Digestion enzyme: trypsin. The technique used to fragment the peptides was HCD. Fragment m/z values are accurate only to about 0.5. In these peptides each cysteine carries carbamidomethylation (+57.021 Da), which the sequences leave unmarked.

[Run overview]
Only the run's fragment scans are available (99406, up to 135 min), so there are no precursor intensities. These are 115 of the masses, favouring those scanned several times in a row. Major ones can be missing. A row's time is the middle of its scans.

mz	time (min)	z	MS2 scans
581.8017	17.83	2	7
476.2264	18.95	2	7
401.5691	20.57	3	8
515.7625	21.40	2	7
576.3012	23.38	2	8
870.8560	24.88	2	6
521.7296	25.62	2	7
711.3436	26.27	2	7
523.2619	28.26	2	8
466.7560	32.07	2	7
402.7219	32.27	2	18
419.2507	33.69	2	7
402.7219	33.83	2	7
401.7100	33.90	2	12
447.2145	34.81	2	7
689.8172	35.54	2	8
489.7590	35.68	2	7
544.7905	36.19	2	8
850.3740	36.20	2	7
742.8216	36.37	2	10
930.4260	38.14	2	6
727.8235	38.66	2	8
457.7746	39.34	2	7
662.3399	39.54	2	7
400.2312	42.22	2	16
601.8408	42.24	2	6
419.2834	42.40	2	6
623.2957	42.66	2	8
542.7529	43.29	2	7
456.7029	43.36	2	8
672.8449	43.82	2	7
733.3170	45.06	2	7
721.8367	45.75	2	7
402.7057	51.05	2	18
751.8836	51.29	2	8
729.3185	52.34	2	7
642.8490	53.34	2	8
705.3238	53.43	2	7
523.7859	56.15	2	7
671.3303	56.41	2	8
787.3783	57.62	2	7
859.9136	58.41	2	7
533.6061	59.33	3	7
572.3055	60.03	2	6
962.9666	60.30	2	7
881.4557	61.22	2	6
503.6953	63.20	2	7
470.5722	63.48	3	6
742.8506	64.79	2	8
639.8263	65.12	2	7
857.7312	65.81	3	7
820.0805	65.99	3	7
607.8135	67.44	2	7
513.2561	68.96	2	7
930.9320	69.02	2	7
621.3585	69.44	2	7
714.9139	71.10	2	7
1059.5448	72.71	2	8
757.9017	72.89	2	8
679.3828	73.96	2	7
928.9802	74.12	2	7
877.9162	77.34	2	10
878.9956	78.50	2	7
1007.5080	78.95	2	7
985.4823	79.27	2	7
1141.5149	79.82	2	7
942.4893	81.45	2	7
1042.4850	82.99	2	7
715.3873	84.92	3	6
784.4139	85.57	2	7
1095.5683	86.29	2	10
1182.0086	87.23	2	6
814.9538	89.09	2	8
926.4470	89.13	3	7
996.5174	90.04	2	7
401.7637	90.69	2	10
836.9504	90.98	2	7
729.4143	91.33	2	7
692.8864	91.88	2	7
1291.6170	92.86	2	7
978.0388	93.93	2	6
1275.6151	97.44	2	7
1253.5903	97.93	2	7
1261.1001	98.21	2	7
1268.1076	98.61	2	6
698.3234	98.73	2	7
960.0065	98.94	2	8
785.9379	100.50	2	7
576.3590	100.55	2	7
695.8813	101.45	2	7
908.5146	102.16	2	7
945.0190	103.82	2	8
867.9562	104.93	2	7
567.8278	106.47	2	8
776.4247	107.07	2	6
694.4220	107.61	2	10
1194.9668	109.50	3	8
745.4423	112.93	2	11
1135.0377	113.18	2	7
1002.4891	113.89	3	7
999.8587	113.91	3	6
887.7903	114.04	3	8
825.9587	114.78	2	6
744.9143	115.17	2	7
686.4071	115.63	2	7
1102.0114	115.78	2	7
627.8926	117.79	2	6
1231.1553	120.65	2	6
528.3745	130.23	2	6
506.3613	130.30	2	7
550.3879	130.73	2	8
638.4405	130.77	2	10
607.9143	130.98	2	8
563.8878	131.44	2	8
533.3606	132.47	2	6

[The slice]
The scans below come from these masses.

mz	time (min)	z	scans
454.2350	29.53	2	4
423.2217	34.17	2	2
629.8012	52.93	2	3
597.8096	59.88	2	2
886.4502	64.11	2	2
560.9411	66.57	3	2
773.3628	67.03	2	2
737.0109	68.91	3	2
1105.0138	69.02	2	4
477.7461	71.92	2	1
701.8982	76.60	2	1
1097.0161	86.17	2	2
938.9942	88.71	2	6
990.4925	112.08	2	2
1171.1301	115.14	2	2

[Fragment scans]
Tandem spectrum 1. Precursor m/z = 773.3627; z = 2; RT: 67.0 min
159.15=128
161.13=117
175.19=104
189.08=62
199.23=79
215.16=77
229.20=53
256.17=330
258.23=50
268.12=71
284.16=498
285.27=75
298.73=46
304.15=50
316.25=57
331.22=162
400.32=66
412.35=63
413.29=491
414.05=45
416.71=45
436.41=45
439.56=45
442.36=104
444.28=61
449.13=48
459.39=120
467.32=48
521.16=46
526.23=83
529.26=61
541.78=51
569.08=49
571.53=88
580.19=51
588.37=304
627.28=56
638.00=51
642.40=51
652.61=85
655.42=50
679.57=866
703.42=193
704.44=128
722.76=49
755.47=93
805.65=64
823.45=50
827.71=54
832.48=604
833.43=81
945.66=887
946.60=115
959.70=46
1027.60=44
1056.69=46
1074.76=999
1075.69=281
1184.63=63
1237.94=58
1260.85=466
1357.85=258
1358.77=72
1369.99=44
Identified fragments: y1 at 175.19 | y3 at 331.22 | y4 at 459.39 | y5 at 588.37 | y6 at 703.42 | y7 at 832.48 | y7^2 at 416.71 | y8 at 945.66 | y9 at 1074.76 | y10 at 1260.85 | y11 at 1357.85 | y11^2 at 679.57 | b2 at 189.08 | y2-18 at 256.17 | y4-17 at 442.36 | y5-17 at 571.53 | y9-18 at 1056.69 | b3-18 at 268.12 | a2 at 161.13 | a3 at 258.23 | a4 at 444.28 | imm. W at 159.15 | y7 13C at 833.43 | y8 13C at 946.60 | y9 13C at 1075.69 | y11 13C at 1358.77
Leading candidate: TSPWELEDEQGVR
How sure: very strong, 99%
Close rivals: none

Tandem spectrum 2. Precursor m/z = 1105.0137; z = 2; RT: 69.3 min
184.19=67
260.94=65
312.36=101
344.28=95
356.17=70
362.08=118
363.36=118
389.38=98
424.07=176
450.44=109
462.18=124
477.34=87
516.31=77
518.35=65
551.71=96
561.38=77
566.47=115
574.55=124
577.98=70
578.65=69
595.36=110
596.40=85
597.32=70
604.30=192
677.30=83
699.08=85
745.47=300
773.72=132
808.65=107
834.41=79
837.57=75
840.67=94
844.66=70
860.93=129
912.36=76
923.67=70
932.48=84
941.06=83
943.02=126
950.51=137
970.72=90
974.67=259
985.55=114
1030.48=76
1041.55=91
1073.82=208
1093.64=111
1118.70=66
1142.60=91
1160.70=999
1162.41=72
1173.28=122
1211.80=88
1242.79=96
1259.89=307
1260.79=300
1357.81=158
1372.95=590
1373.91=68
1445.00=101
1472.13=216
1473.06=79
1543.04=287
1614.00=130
Identified fragments: y3 at 363.36 | y4 at 477.34 | y7 at 745.47 | y9 at 974.67 | y10 at 1073.82 | y11 at 1160.70 | y12 at 1259.89 | y13 at 1372.95 | y14 at 1472.13 | y15 at 1543.04 | y16 at 1614.00 | b8 at 837.57 | b9 at 950.51 | y5-17 at 574.55 | y12-17 at 1242.79 | b9-18 at 932.48 | b11-18 at 1118.70 | y12 13C at 1260.79 | y13 13C at 1373.91 | y14 13C at 1473.06
Leading candidate: FEM[+15.9949]GDAAVLVSVNDGPNNTSR
How sure: very strong, 99%
Close rivals: none

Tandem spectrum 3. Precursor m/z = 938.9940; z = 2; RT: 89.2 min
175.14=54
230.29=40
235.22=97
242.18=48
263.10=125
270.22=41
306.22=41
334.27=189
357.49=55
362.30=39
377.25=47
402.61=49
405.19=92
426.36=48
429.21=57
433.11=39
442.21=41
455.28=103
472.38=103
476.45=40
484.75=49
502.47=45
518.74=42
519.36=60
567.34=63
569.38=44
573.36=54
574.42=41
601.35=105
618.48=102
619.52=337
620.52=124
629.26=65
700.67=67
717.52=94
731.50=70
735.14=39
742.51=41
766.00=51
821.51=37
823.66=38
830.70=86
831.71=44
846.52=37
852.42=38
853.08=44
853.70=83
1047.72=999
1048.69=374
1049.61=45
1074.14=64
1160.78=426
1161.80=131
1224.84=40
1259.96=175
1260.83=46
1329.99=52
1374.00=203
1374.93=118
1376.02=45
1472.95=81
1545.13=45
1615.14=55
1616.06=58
Identified fragments: y1 at 175.14 | y4 at 472.38 | y5 at 619.52 | y7 at 821.51 | y9 at 1047.72 | y10 at 1160.78 | y11 at 1259.96 | y12 at 1374.00 | y13 at 1472.95 | y15 at 1615.14 | b2 at 263.10 | b3 at 334.27 | b4 at 405.19 | b6 at 618.48 | b7 at 717.52 | b8 at 830.70 | y3-18 at 357.49 | y4-17 at 455.28 | b7-17 at 700.67 | a2 at 235.22 | a3 at 306.22 | a4 at 377.25 | a5 at 476.45 | b6-17 or y5-18 at 601.35 | y5 13C at 620.52 | b8 13C at 831.71 | y9 13C at 1048.69 | y10 13C at 1161.80 | y11 13C at 1260.83 | y12 13C at 1374.93 | y15 13C at 1616.06
Leading candidate: VYAAVNVLPESDFPVTR
How sure: very strong, 99%
Close rivals: none

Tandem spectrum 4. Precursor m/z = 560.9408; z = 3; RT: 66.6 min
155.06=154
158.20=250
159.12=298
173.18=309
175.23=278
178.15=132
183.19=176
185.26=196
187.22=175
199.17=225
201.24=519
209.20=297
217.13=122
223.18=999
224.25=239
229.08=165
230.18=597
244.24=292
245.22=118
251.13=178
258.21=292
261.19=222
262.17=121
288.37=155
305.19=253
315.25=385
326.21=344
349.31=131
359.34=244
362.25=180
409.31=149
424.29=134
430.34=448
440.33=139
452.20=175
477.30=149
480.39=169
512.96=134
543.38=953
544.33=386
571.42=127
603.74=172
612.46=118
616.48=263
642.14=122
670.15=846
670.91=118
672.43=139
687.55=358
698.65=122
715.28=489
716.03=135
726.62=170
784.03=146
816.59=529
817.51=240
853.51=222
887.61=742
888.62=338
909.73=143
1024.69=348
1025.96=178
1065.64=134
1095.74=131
Identified fragments: y1 at 175.23 | y2 at 288.37 | y3 at 359.34 | y4 at 430.34 | y5 at 616.48 | y6 at 687.55 | y7 at 816.59 | y8 at 887.61 | y9 at 1024.69 | y9^2 at 512.96 | y10 at 1095.74 | y11^2 at 612.46 | y12^2 at 670.15 | y13^2 at 726.62 | y14^2 at 784.03 | b3 at 230.18 | b11 at 1065.64 | y1-17 at 158.20 | b5-18 at 440.33 | b9-18^2 at 424.29 | a4 at 315.25 | imm. W at 159.12 | y7 13C at 817.51 | y8 13C at 888.62
Leading candidate: GGDIDQAHAEAWAALR
How sure: very strong, 99%
Close rivals: none

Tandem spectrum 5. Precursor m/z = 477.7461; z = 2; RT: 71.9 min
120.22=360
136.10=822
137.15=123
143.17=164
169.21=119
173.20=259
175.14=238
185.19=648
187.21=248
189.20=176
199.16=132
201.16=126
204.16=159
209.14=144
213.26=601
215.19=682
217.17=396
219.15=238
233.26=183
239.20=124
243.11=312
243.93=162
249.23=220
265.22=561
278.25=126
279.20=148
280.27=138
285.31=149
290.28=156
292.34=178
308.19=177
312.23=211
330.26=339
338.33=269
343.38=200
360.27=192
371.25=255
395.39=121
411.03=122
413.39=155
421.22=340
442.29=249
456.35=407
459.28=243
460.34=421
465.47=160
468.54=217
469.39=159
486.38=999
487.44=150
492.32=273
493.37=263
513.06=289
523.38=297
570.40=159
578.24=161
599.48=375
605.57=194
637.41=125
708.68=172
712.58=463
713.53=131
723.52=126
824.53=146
Identified fragments: -
Leading candidate: unassigned

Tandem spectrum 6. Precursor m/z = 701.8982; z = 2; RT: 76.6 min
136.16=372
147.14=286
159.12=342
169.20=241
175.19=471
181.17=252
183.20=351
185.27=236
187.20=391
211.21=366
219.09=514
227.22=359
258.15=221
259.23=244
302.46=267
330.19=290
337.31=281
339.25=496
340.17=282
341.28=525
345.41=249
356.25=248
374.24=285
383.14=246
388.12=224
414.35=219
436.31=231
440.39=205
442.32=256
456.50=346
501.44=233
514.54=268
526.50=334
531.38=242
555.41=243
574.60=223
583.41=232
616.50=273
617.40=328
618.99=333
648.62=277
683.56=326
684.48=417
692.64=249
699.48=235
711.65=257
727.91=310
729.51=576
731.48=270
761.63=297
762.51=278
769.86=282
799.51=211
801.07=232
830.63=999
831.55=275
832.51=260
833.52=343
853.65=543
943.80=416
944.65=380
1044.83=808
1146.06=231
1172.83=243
Identified fragments: y1 at 175.19 | y5 at 501.44 | y6 at 616.50 | y7 at 729.51 | y8 at 830.63 | y9 at 943.80 | y10 at 1044.83 | b3 at 258.15 | y7-18 at 711.65 | b4-18 at 341.28 | b5-18 at 442.32 | b6-18 at 555.41 | y8 13C at 831.55
Leading candidate: LGSTTLTLDVVAGR
How sure: very strong, 99%
Close rivals: none

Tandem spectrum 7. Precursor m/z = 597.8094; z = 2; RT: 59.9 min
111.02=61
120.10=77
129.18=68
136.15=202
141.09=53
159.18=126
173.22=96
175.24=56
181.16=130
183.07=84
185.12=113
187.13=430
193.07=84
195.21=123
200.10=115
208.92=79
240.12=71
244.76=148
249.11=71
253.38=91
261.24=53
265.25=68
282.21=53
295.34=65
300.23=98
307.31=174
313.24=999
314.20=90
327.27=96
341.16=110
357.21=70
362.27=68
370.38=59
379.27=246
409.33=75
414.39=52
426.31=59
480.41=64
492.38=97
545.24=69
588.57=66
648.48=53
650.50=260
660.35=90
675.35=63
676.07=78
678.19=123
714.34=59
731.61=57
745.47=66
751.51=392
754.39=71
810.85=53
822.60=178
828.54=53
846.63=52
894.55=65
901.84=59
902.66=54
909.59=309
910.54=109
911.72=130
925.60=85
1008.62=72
Identified fragments: y1 at 175.24 | y3 at 379.27 | y4 at 492.38 | y6 at 650.50 | y7 at 751.51 | y8 at 822.60 | y9 at 909.59 | y10 at 1008.62 | b2 at 187.13 | b6 at 545.24 | y3-17 at 362.27 | b5-18 at 426.31 | a2 at 159.18 | imm. F at 120.10 | y9 13C at 910.54
Leading candidate: GEVSATGTLFGR
How sure: very strong, 99%
Close rivals: none

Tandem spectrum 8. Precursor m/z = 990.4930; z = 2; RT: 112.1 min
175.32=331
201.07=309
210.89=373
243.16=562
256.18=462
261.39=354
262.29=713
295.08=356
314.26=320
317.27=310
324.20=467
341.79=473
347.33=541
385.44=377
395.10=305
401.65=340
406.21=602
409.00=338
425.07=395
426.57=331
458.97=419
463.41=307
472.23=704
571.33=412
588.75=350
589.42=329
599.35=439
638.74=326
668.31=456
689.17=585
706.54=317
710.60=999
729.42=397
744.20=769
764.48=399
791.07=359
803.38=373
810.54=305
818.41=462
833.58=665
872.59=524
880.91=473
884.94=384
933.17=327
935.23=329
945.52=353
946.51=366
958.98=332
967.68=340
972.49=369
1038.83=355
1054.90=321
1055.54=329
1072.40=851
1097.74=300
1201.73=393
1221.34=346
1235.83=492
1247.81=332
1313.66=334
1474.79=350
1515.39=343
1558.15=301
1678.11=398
Identified fragments: y6 at 710.60 | y9 at 967.68 | y10 at 1054.90 | y11 at 1201.73 | y14 at 1474.79 | b3 at 406.21
Leading candidate: YNQVSDAFSSAVYSVLTK as its M+1 isotope
How sure: strong, 85%
Close rivals: none

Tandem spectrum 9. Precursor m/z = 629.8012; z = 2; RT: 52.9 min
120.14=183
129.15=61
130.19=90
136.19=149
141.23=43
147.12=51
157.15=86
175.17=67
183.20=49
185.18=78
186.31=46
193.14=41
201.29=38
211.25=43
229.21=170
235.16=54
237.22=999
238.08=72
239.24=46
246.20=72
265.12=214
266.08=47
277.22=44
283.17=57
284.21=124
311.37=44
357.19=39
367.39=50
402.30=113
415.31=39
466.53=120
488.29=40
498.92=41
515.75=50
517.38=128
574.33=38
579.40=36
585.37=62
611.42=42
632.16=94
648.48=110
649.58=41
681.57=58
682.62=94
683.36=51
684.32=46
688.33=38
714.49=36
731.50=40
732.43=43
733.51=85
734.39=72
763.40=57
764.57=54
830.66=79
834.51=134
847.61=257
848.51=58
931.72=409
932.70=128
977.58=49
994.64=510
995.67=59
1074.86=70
Identified fragments: y1 at 147.12 | y2 at 246.20 | y4 at 402.30 | y5 at 517.38 | y6 at 632.16 | y7 at 733.51 | y7^2 at 367.39 | y8 at 847.61 | y9 at 994.64 | y10^2 at 579.40 | b2 at 265.12 | y1-18 at 129.15 | y1-17 at 130.19 | y2-17 at 229.21 | y9-17 at 977.58 | a2 at 237.22 | imm. F at 120.14 | imm. Y at 136.19 | y8 13C at 848.51 | y9 13C at 995.67
Leading candidate: TYFNTDDGVVK
How sure: very strong, 99%
Close rivals: none

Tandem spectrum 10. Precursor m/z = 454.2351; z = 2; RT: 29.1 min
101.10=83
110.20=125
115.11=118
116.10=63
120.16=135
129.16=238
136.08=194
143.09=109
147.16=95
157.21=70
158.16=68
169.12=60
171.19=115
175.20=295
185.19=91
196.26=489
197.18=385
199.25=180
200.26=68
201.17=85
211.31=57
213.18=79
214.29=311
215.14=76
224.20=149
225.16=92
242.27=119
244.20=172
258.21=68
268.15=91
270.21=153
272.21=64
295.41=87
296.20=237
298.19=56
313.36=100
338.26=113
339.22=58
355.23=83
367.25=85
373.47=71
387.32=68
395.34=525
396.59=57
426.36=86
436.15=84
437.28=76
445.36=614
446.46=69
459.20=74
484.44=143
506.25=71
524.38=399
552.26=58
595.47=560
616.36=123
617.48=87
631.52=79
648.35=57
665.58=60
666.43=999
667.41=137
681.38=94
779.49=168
Identified fragments: y1 at 175.20 | y2 at 338.26 | y3 at 395.34 | y4 at 524.38 | y5 at 595.47 | y5^2 at 298.19 | y6 at 666.43 | y7 at 779.49 | b2 at 242.27 | b3 at 313.36 | y1-18 at 157.21 | y4-18 at 506.25 | y6-18 at 648.35 | b2-18 at 224.20 | b3-17 at 296.20 | a1 at 101.10 | a2 at 214.29 | precursor-18^2 at 445.36 | imm. Y at 136.08 | y6 13C at 667.41
Leading candidate: QLAAEGYR
How sure: very strong, 99%
Close rivals: none

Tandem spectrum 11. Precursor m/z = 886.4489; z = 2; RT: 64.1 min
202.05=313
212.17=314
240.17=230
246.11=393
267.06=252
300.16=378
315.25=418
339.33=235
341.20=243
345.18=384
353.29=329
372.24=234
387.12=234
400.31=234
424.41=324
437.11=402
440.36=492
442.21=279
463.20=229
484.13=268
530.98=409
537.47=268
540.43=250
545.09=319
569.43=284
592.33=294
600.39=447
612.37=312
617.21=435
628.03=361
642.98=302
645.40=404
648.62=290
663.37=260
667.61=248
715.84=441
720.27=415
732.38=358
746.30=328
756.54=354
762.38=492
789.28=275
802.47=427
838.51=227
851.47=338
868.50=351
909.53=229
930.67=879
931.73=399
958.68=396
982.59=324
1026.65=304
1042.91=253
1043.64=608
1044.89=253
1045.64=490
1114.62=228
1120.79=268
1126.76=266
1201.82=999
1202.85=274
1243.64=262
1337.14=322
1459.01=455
Identified fragments: y2 at 246.11 | y8 at 802.47 | y9 at 930.67 | y10 at 1043.64 | y11 at 1114.62 | y12 at 1201.82 | y15 at 1459.01 | b5 at 442.21 | b4-18 at 353.29 | b5-18 at 424.41 | y9 13C at 931.73 | y12 13C at 1202.85
Leading candidate: ELAGAESALQSAQAQAAR
How sure: very strong, 99%
Close rivals: none

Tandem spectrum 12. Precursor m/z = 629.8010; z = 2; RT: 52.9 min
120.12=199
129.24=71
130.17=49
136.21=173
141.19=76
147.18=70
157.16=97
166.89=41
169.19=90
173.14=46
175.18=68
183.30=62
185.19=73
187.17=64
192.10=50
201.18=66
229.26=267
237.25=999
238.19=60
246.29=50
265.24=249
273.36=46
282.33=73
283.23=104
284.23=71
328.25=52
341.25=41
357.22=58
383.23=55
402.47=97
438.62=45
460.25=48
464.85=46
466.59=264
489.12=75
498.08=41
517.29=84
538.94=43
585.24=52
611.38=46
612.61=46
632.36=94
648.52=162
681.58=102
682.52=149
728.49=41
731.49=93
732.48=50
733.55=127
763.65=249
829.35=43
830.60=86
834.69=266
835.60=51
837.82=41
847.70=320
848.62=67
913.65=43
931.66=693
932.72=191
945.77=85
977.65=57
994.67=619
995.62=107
Same precursor as scan 9 and at about the same time. Shared peaks include scan 9's b2, y1, y2, y4, y6, y7, y8 and y9.
Identified fragments: y1 at 147.18 | y2 at 246.29 | y4 at 402.47 | y6 at 632.36 | y7 at 733.55 | y8 at 847.70 | y9 at 994.67 | y9^2 at 498.08 | b2 at 265.24 | y1-18 at 129.24 | y2-17 at 229.26 | y8-17 at 830.60 | y9-17 at 977.65 | a2 at 237.25 | imm. F at 120.12 | imm. Y at 136.21 | y8 13C at 848.62 | y9 13C at 995.62
Leading candidate: TYFNTDDGVVK
How sure: very strong, 99%
Close rivals: none

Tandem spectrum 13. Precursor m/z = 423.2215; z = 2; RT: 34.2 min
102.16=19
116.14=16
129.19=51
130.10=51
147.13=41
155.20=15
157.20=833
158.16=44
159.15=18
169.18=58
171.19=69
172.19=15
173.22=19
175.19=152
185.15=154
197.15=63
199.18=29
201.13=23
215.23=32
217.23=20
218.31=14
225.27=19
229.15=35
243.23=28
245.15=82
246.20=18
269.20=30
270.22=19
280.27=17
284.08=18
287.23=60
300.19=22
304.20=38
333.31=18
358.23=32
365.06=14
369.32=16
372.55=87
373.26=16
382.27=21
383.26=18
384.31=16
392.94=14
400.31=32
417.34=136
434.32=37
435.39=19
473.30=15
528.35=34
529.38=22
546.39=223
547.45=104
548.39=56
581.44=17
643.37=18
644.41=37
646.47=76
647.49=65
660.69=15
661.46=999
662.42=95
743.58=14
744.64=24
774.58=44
Identified fragments: y1 at 175.19 | y2 at 304.20 | y3 at 417.34 | y4 at 546.39 | y5 at 661.46 | y6 at 774.58 | b2 at 185.15 | b3 at 300.19 | y2-17 at 287.23 | y3-17 at 400.31 | y4-18 at 528.35 | y5-17 at 644.41 | a2 or y1-18 at 157.20 | y4 13C at 547.45 | y5 13C at 662.42
Leading candidate: AIDELER
How sure: very strong, 98%
Close rivals: none

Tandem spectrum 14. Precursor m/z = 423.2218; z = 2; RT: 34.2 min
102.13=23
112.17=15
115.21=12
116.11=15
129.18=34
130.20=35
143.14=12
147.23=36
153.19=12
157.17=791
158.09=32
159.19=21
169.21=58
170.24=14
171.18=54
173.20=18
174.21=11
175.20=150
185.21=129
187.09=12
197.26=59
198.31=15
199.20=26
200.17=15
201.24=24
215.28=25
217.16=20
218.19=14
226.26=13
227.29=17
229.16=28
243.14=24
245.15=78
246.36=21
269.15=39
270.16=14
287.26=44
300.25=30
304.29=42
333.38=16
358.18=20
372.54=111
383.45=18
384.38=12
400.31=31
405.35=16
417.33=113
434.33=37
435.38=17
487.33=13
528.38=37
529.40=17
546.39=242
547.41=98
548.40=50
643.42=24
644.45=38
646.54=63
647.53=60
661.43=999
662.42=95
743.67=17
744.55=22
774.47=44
The same precursor as scan 13 and at about the same time. The peaks in common include that scan's b2, b3, y1, y2, y3, y4, y5 and y6.
Identified fragments: y1 at 175.20 | y2 at 304.29 | y3 at 417.33 | y4 at 546.39 | y5 at 661.43 | y6 at 774.47 | b2 at 185.21 | b3 at 300.25 | y2-17 at 287.26 | y3-17 at 400.31 | y4-18 at 528.38 | y5-17 at 644.45 | a2 at 157.17 | y4 13C at 547.41 | y5 13C at 662.42
Leading candidate: AIDELER
How sure: very strong, 98%
Close rivals: none

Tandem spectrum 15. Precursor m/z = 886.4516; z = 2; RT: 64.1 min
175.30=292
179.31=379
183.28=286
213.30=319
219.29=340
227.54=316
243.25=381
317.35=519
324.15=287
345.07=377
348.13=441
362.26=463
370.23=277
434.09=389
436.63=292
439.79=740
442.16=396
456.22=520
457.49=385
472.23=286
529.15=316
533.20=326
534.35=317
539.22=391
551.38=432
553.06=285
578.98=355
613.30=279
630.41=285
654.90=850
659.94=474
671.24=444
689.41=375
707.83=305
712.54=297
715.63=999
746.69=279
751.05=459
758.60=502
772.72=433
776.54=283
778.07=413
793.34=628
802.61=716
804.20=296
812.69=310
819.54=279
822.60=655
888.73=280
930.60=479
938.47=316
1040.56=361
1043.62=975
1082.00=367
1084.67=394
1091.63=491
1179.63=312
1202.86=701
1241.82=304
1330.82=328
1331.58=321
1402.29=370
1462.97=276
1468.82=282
Same precursor as scan 11 and at about the same time. The peaks in common include scan 11's b5, y8, y9 and y10.
Identified fragments: y1 at 175.30 | y3 at 317.35 | y7 at 715.63 | y8 at 802.61 | y9 at 930.60 | y10 at 1043.62 | y13 at 1330.82 | b2 at 243.25 | b5 at 442.16 | a7 at 630.41
Leading candidate: ELAGAESALQSAQAQAAR
How sure: strong, 90%
Close rivals: none

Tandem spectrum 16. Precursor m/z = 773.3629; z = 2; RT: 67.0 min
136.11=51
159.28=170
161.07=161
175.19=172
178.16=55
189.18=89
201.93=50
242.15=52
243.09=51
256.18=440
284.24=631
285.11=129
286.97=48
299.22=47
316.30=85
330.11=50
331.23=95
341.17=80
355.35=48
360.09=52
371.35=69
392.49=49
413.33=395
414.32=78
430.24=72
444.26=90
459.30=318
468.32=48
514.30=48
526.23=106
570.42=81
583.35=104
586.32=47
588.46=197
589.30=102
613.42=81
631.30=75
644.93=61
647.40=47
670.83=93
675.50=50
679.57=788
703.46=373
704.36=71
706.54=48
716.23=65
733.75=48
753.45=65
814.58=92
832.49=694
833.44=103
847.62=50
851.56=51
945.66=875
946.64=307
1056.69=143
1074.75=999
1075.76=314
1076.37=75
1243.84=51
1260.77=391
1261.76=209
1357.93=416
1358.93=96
Same precursor as scan 1 and at about the same time. Recurring here: that scan's y5, y6, y7, y8, y9, y10, y11 and y11^2.
Identified fragments: y1 at 175.19 | y3 at 331.23 | y4 at 459.30 | y5 at 588.46 | y6 at 703.46 | y7 at 832.49 | y8 at 945.66 | y9 at 1074.75 | y10 at 1260.77 | y11 at 1357.93 | y11^2 at 679.57 | b2 at 189.18 | y2-18 at 256.18 | y5-18 at 570.42 | y7-18 at 814.58 | y9-18 at 1056.69 | y10-17 at 1243.84 | b5-18 at 583.35 | a2 at 161.07 | a4 at 444.26 | imm. W at 159.28 | y5 13C at 589.30 | y6 13C at 704.36 | y7 13C at 833.44 | y8 13C at 946.64 | y9 13C at 1075.76 | y10 13C at 1261.76 | y11 13C at 1358.93
Leading candidate: TSPWELEDEQGVR
How sure: very strong, 99%
Close rivals: none

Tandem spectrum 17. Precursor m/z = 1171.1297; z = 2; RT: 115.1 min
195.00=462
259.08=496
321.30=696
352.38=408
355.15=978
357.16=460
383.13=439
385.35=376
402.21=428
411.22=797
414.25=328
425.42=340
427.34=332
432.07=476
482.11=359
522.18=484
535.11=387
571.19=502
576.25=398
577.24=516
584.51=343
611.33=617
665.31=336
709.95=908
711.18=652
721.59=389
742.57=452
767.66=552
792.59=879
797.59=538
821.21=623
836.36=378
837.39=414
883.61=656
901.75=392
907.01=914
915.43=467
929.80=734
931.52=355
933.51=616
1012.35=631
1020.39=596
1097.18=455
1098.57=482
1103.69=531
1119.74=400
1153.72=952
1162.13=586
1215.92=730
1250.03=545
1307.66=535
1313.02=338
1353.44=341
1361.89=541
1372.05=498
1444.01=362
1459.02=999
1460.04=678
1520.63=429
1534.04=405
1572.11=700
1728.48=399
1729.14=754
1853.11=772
Identified fragments: y12 at 1215.92 | y14 at 1372.05 | y15 at 1459.02 | y16 at 1572.11 | y17^2 at 836.36 | b8 at 883.61 | b18 at 1853.11 | precursor-18^2 at 1162.13 | y15 13C at 1460.04
Leading candidate: EINAWGVLSGVTTNPSLIVASGR
How sure: strong, 90%
Close rivals: none

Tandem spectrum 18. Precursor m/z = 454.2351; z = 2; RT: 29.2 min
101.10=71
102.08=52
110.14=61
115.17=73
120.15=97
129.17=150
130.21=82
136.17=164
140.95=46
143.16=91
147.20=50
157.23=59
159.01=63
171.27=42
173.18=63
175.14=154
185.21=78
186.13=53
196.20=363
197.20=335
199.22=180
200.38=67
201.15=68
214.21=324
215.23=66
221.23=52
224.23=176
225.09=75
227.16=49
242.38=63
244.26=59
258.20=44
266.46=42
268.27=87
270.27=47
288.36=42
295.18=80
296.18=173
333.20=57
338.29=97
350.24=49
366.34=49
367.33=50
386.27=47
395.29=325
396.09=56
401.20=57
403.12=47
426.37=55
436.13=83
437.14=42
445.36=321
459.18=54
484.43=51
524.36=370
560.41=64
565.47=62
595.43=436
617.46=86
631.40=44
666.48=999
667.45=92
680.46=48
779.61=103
The same precursor as scan 10 and at about the same time. Shared peaks include scan 10's b2, y1, y2, y3, y4, y5, y6 and y7.
Identified fragments: y1 at 175.14 | y2 at 338.29 | y3 at 395.29 | y4 at 524.36 | y5 at 595.43 | y6 at 666.48 | y7 at 779.61 | b2 at 242.38 | y1-18 at 157.23 | b2-18 at 224.23 | b3-18 at 295.18 | b3-17 at 296.18 | b4-18 at 366.34 | b4-17 at 367.33 | a1 at 101.10 | a2 at 214.21 | precursor-18^2 at 445.36 | imm. Y at 136.17 | y3 13C at 396.09 | y6 13C at 667.45
Leading candidate: QLAAEGYR
How sure: very strong, 99%
Close rivals: none

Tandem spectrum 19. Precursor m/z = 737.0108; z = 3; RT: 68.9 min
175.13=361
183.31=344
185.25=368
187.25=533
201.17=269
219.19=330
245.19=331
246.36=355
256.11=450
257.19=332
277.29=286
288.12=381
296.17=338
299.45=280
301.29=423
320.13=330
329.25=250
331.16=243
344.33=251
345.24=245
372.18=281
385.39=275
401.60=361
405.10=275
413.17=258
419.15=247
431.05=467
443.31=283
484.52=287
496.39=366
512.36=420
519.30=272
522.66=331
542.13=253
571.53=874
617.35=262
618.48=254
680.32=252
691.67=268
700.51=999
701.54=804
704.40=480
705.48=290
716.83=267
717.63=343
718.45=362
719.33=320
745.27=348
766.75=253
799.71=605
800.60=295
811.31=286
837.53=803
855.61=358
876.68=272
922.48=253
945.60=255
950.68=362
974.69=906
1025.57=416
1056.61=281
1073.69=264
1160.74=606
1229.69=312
The same neutral mass as scan 2, at another charge and at about the same time. The peaks in common include that scan's b8, b9, y10 and y11.
Identified fragments: y1 at 175.13 | y8^2 at 431.05 | y10 at 1073.69 | y11 at 1160.74 | b2 at 277.29 | b8 at 837.53 | b9 at 950.68 | y10-17 at 1056.61 | y9 or b19^2 at 974.69
Leading candidate: FEM[+15.9949]GDAAVLVSVNDGPNNTSR
How sure: very strong, 99%
Close rivals: none

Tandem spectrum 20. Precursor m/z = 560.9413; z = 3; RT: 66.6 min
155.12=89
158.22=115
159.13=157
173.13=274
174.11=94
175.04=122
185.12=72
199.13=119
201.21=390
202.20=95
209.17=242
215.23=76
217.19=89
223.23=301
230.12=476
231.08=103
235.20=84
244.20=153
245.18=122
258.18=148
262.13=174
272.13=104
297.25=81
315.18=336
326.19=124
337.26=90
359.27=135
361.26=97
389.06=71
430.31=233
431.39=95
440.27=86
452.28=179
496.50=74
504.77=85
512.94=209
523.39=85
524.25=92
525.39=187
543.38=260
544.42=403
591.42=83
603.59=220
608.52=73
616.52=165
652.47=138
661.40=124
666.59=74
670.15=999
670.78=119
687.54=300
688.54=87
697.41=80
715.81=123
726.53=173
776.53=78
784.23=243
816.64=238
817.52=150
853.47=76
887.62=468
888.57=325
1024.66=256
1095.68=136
Same precursor as scan 4 and at about the same time. The peaks in common include scan 4's y7, y8, y9, y9^2, y10, y12^2, y13^2 and y14^2.
Identified fragments: y3 at 359.27 | y5 at 616.52 | y6 at 687.54 | y7 at 816.64 | y8 at 887.62 | y9 at 1024.66 | y9^2 at 512.94 | y10 at 1095.68 | y12^2 at 670.15 | y13^2 at 726.53 | y14^2 at 784.23 | y14^3 at 523.39 | b3 at 230.12 | b14^2 at 697.41 | y1-17 at 158.22 | y11-18^2 at 603.59 | b5-18 at 440.27 | b8-18 at 776.53 | y4 or a5 at 430.31 | imm. W at 159.13 | y6 13C at 688.54 | y7 13C at 817.52 | y8 13C at 888.57
Leading candidate: GGDIDQAHAEAWAALR
How sure: very strong, 99%
Close rivals: none

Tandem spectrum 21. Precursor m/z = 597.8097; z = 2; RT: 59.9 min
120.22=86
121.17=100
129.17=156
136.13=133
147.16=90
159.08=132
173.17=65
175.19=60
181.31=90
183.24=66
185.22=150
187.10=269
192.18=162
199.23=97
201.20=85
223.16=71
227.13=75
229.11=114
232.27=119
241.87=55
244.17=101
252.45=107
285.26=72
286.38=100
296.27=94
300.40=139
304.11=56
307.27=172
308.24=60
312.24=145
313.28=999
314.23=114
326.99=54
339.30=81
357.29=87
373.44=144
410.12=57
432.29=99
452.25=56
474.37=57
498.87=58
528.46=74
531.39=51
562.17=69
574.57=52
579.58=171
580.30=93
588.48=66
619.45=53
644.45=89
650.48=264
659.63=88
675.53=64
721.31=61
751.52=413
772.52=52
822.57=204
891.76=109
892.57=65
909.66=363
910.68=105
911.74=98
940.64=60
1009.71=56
Same precursor as scan 7 and at about the same time. Recurring here: scan 7's b2, y1, y6, y7, y8 and y9.
Identified fragments: y1 at 175.19 | y2 at 232.27 | y6 at 650.48 | y7 at 751.52 | y8 at 822.57 | y9 at 909.66 | b2 at 187.10 | b3 at 286.38 | y4-18 at 474.37 | a8 at 675.53 | imm. F at 120.22 | y9 13C at 910.68
Leading candidate: GEVSATGTLFGR
How sure: very strong, 99%
Close rivals: none

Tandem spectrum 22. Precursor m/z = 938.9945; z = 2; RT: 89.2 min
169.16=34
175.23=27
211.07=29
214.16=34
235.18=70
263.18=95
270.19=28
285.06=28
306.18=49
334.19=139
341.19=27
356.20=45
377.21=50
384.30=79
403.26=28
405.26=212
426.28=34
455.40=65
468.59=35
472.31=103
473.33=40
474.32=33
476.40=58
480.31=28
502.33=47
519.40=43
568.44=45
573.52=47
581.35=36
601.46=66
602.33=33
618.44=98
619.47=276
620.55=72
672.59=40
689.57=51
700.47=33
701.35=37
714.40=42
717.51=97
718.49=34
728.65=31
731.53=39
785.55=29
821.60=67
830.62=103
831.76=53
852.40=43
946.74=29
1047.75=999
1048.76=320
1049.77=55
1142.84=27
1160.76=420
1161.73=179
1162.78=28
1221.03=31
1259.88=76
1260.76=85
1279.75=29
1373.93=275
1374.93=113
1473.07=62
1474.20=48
The same precursor as scan 3 and at about the same time. Shared peaks include that scan's y4, y5, y7, y9, y10, y11, y12 and y13.
Identified fragments: y1 at 175.23 | y4 at 472.31 | y5 at 619.47 | y7 at 821.60 | y9 at 1047.75 | y10 at 1160.76 | y11 at 1259.88 | y12 at 1373.93 | y13 at 1473.07 | b2 at 263.18 | b3 at 334.19 | b4 at 405.26 | b6 at 618.44 | b7 at 717.51 | b8 at 830.62 | y4-17 at 455.40 | y10-18 at 1142.84 | b7-17 at 700.47 | a2 at 235.18 | a3 at 306.18 | a4 at 377.21 | a5 at 476.40 | a7 at 689.57 | y4 13C at 473.33 | y5 13C at 620.55 | b7 13C at 718.49 | b8 13C at 831.76 | y9 13C at 1048.76 | y10 13C at 1161.73 | y12 13C at 1374.93 | y13 13C at 1474.20
Leading candidate: VYAAVNVLPESDFPVTR
How sure: very strong, 99%
Close rivals: none

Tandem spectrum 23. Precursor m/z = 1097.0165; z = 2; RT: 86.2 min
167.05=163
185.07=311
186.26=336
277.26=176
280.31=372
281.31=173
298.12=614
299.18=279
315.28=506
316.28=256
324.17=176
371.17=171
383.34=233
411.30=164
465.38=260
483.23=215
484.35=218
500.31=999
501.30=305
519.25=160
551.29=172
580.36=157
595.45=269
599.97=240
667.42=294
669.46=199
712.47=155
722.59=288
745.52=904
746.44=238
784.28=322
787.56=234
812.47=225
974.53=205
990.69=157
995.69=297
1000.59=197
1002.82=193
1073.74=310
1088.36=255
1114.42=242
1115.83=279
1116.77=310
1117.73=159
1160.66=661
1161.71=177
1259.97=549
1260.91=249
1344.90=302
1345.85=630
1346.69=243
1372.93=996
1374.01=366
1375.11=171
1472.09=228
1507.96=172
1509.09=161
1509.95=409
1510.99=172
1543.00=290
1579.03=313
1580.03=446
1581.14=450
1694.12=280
Against scan 19, the neutral mass is about 15.99 Da lighter. Shared peaks include that scan's b2, y10 and y11.
Identified fragments: y7 at 745.52 | y9 at 974.53 | y10 at 1073.74 | y11 at 1160.66 | y12 at 1259.97 | y13 at 1372.93 | y14 at 1472.09 | y15 at 1543.00 | b2 at 277.26 | b4 at 465.38 | b5 at 580.36 | b7 at 722.59 | precursor-18^2 at 1088.36 | y7 13C at 746.44 | y11 13C at 1161.71 | y12 13C at 1260.91 | y13 13C at 1374.01
Leading candidate: FEMGDAAVLVSVNDGPNNTSR
How sure: very strong, 99%
Close rivals: none

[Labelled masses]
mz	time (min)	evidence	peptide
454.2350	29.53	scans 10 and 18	QLAAEGYR
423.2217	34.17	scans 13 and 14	AIDELER
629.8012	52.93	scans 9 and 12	TYFNTDDGVVK
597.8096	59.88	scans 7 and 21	GEVSATGTLFGR
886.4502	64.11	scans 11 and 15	ELAGAESALQSAQAQAAR
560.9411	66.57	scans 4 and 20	GGDIDQAHAEAWAALR
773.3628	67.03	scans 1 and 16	TSPWELEDEQGVR
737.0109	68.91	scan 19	FEM[+15.9949]GDAAVLVSVNDGPNNTSR
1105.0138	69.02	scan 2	FEM[+15.9949]GDAAVLVSVNDGPNNTSR
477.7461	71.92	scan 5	unlabelled
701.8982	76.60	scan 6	LGSTTLTLDVVAGR
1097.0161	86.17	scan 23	FEMGDAAVLVSVNDGPNNTSR
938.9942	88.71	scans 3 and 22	VYAAVNVLPESDFPVTR
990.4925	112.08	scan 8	YNQVSDAFSSAVYSVLTK as its M+1 isotope
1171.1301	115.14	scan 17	EINAWGVLSGVTTNPSLIVASGR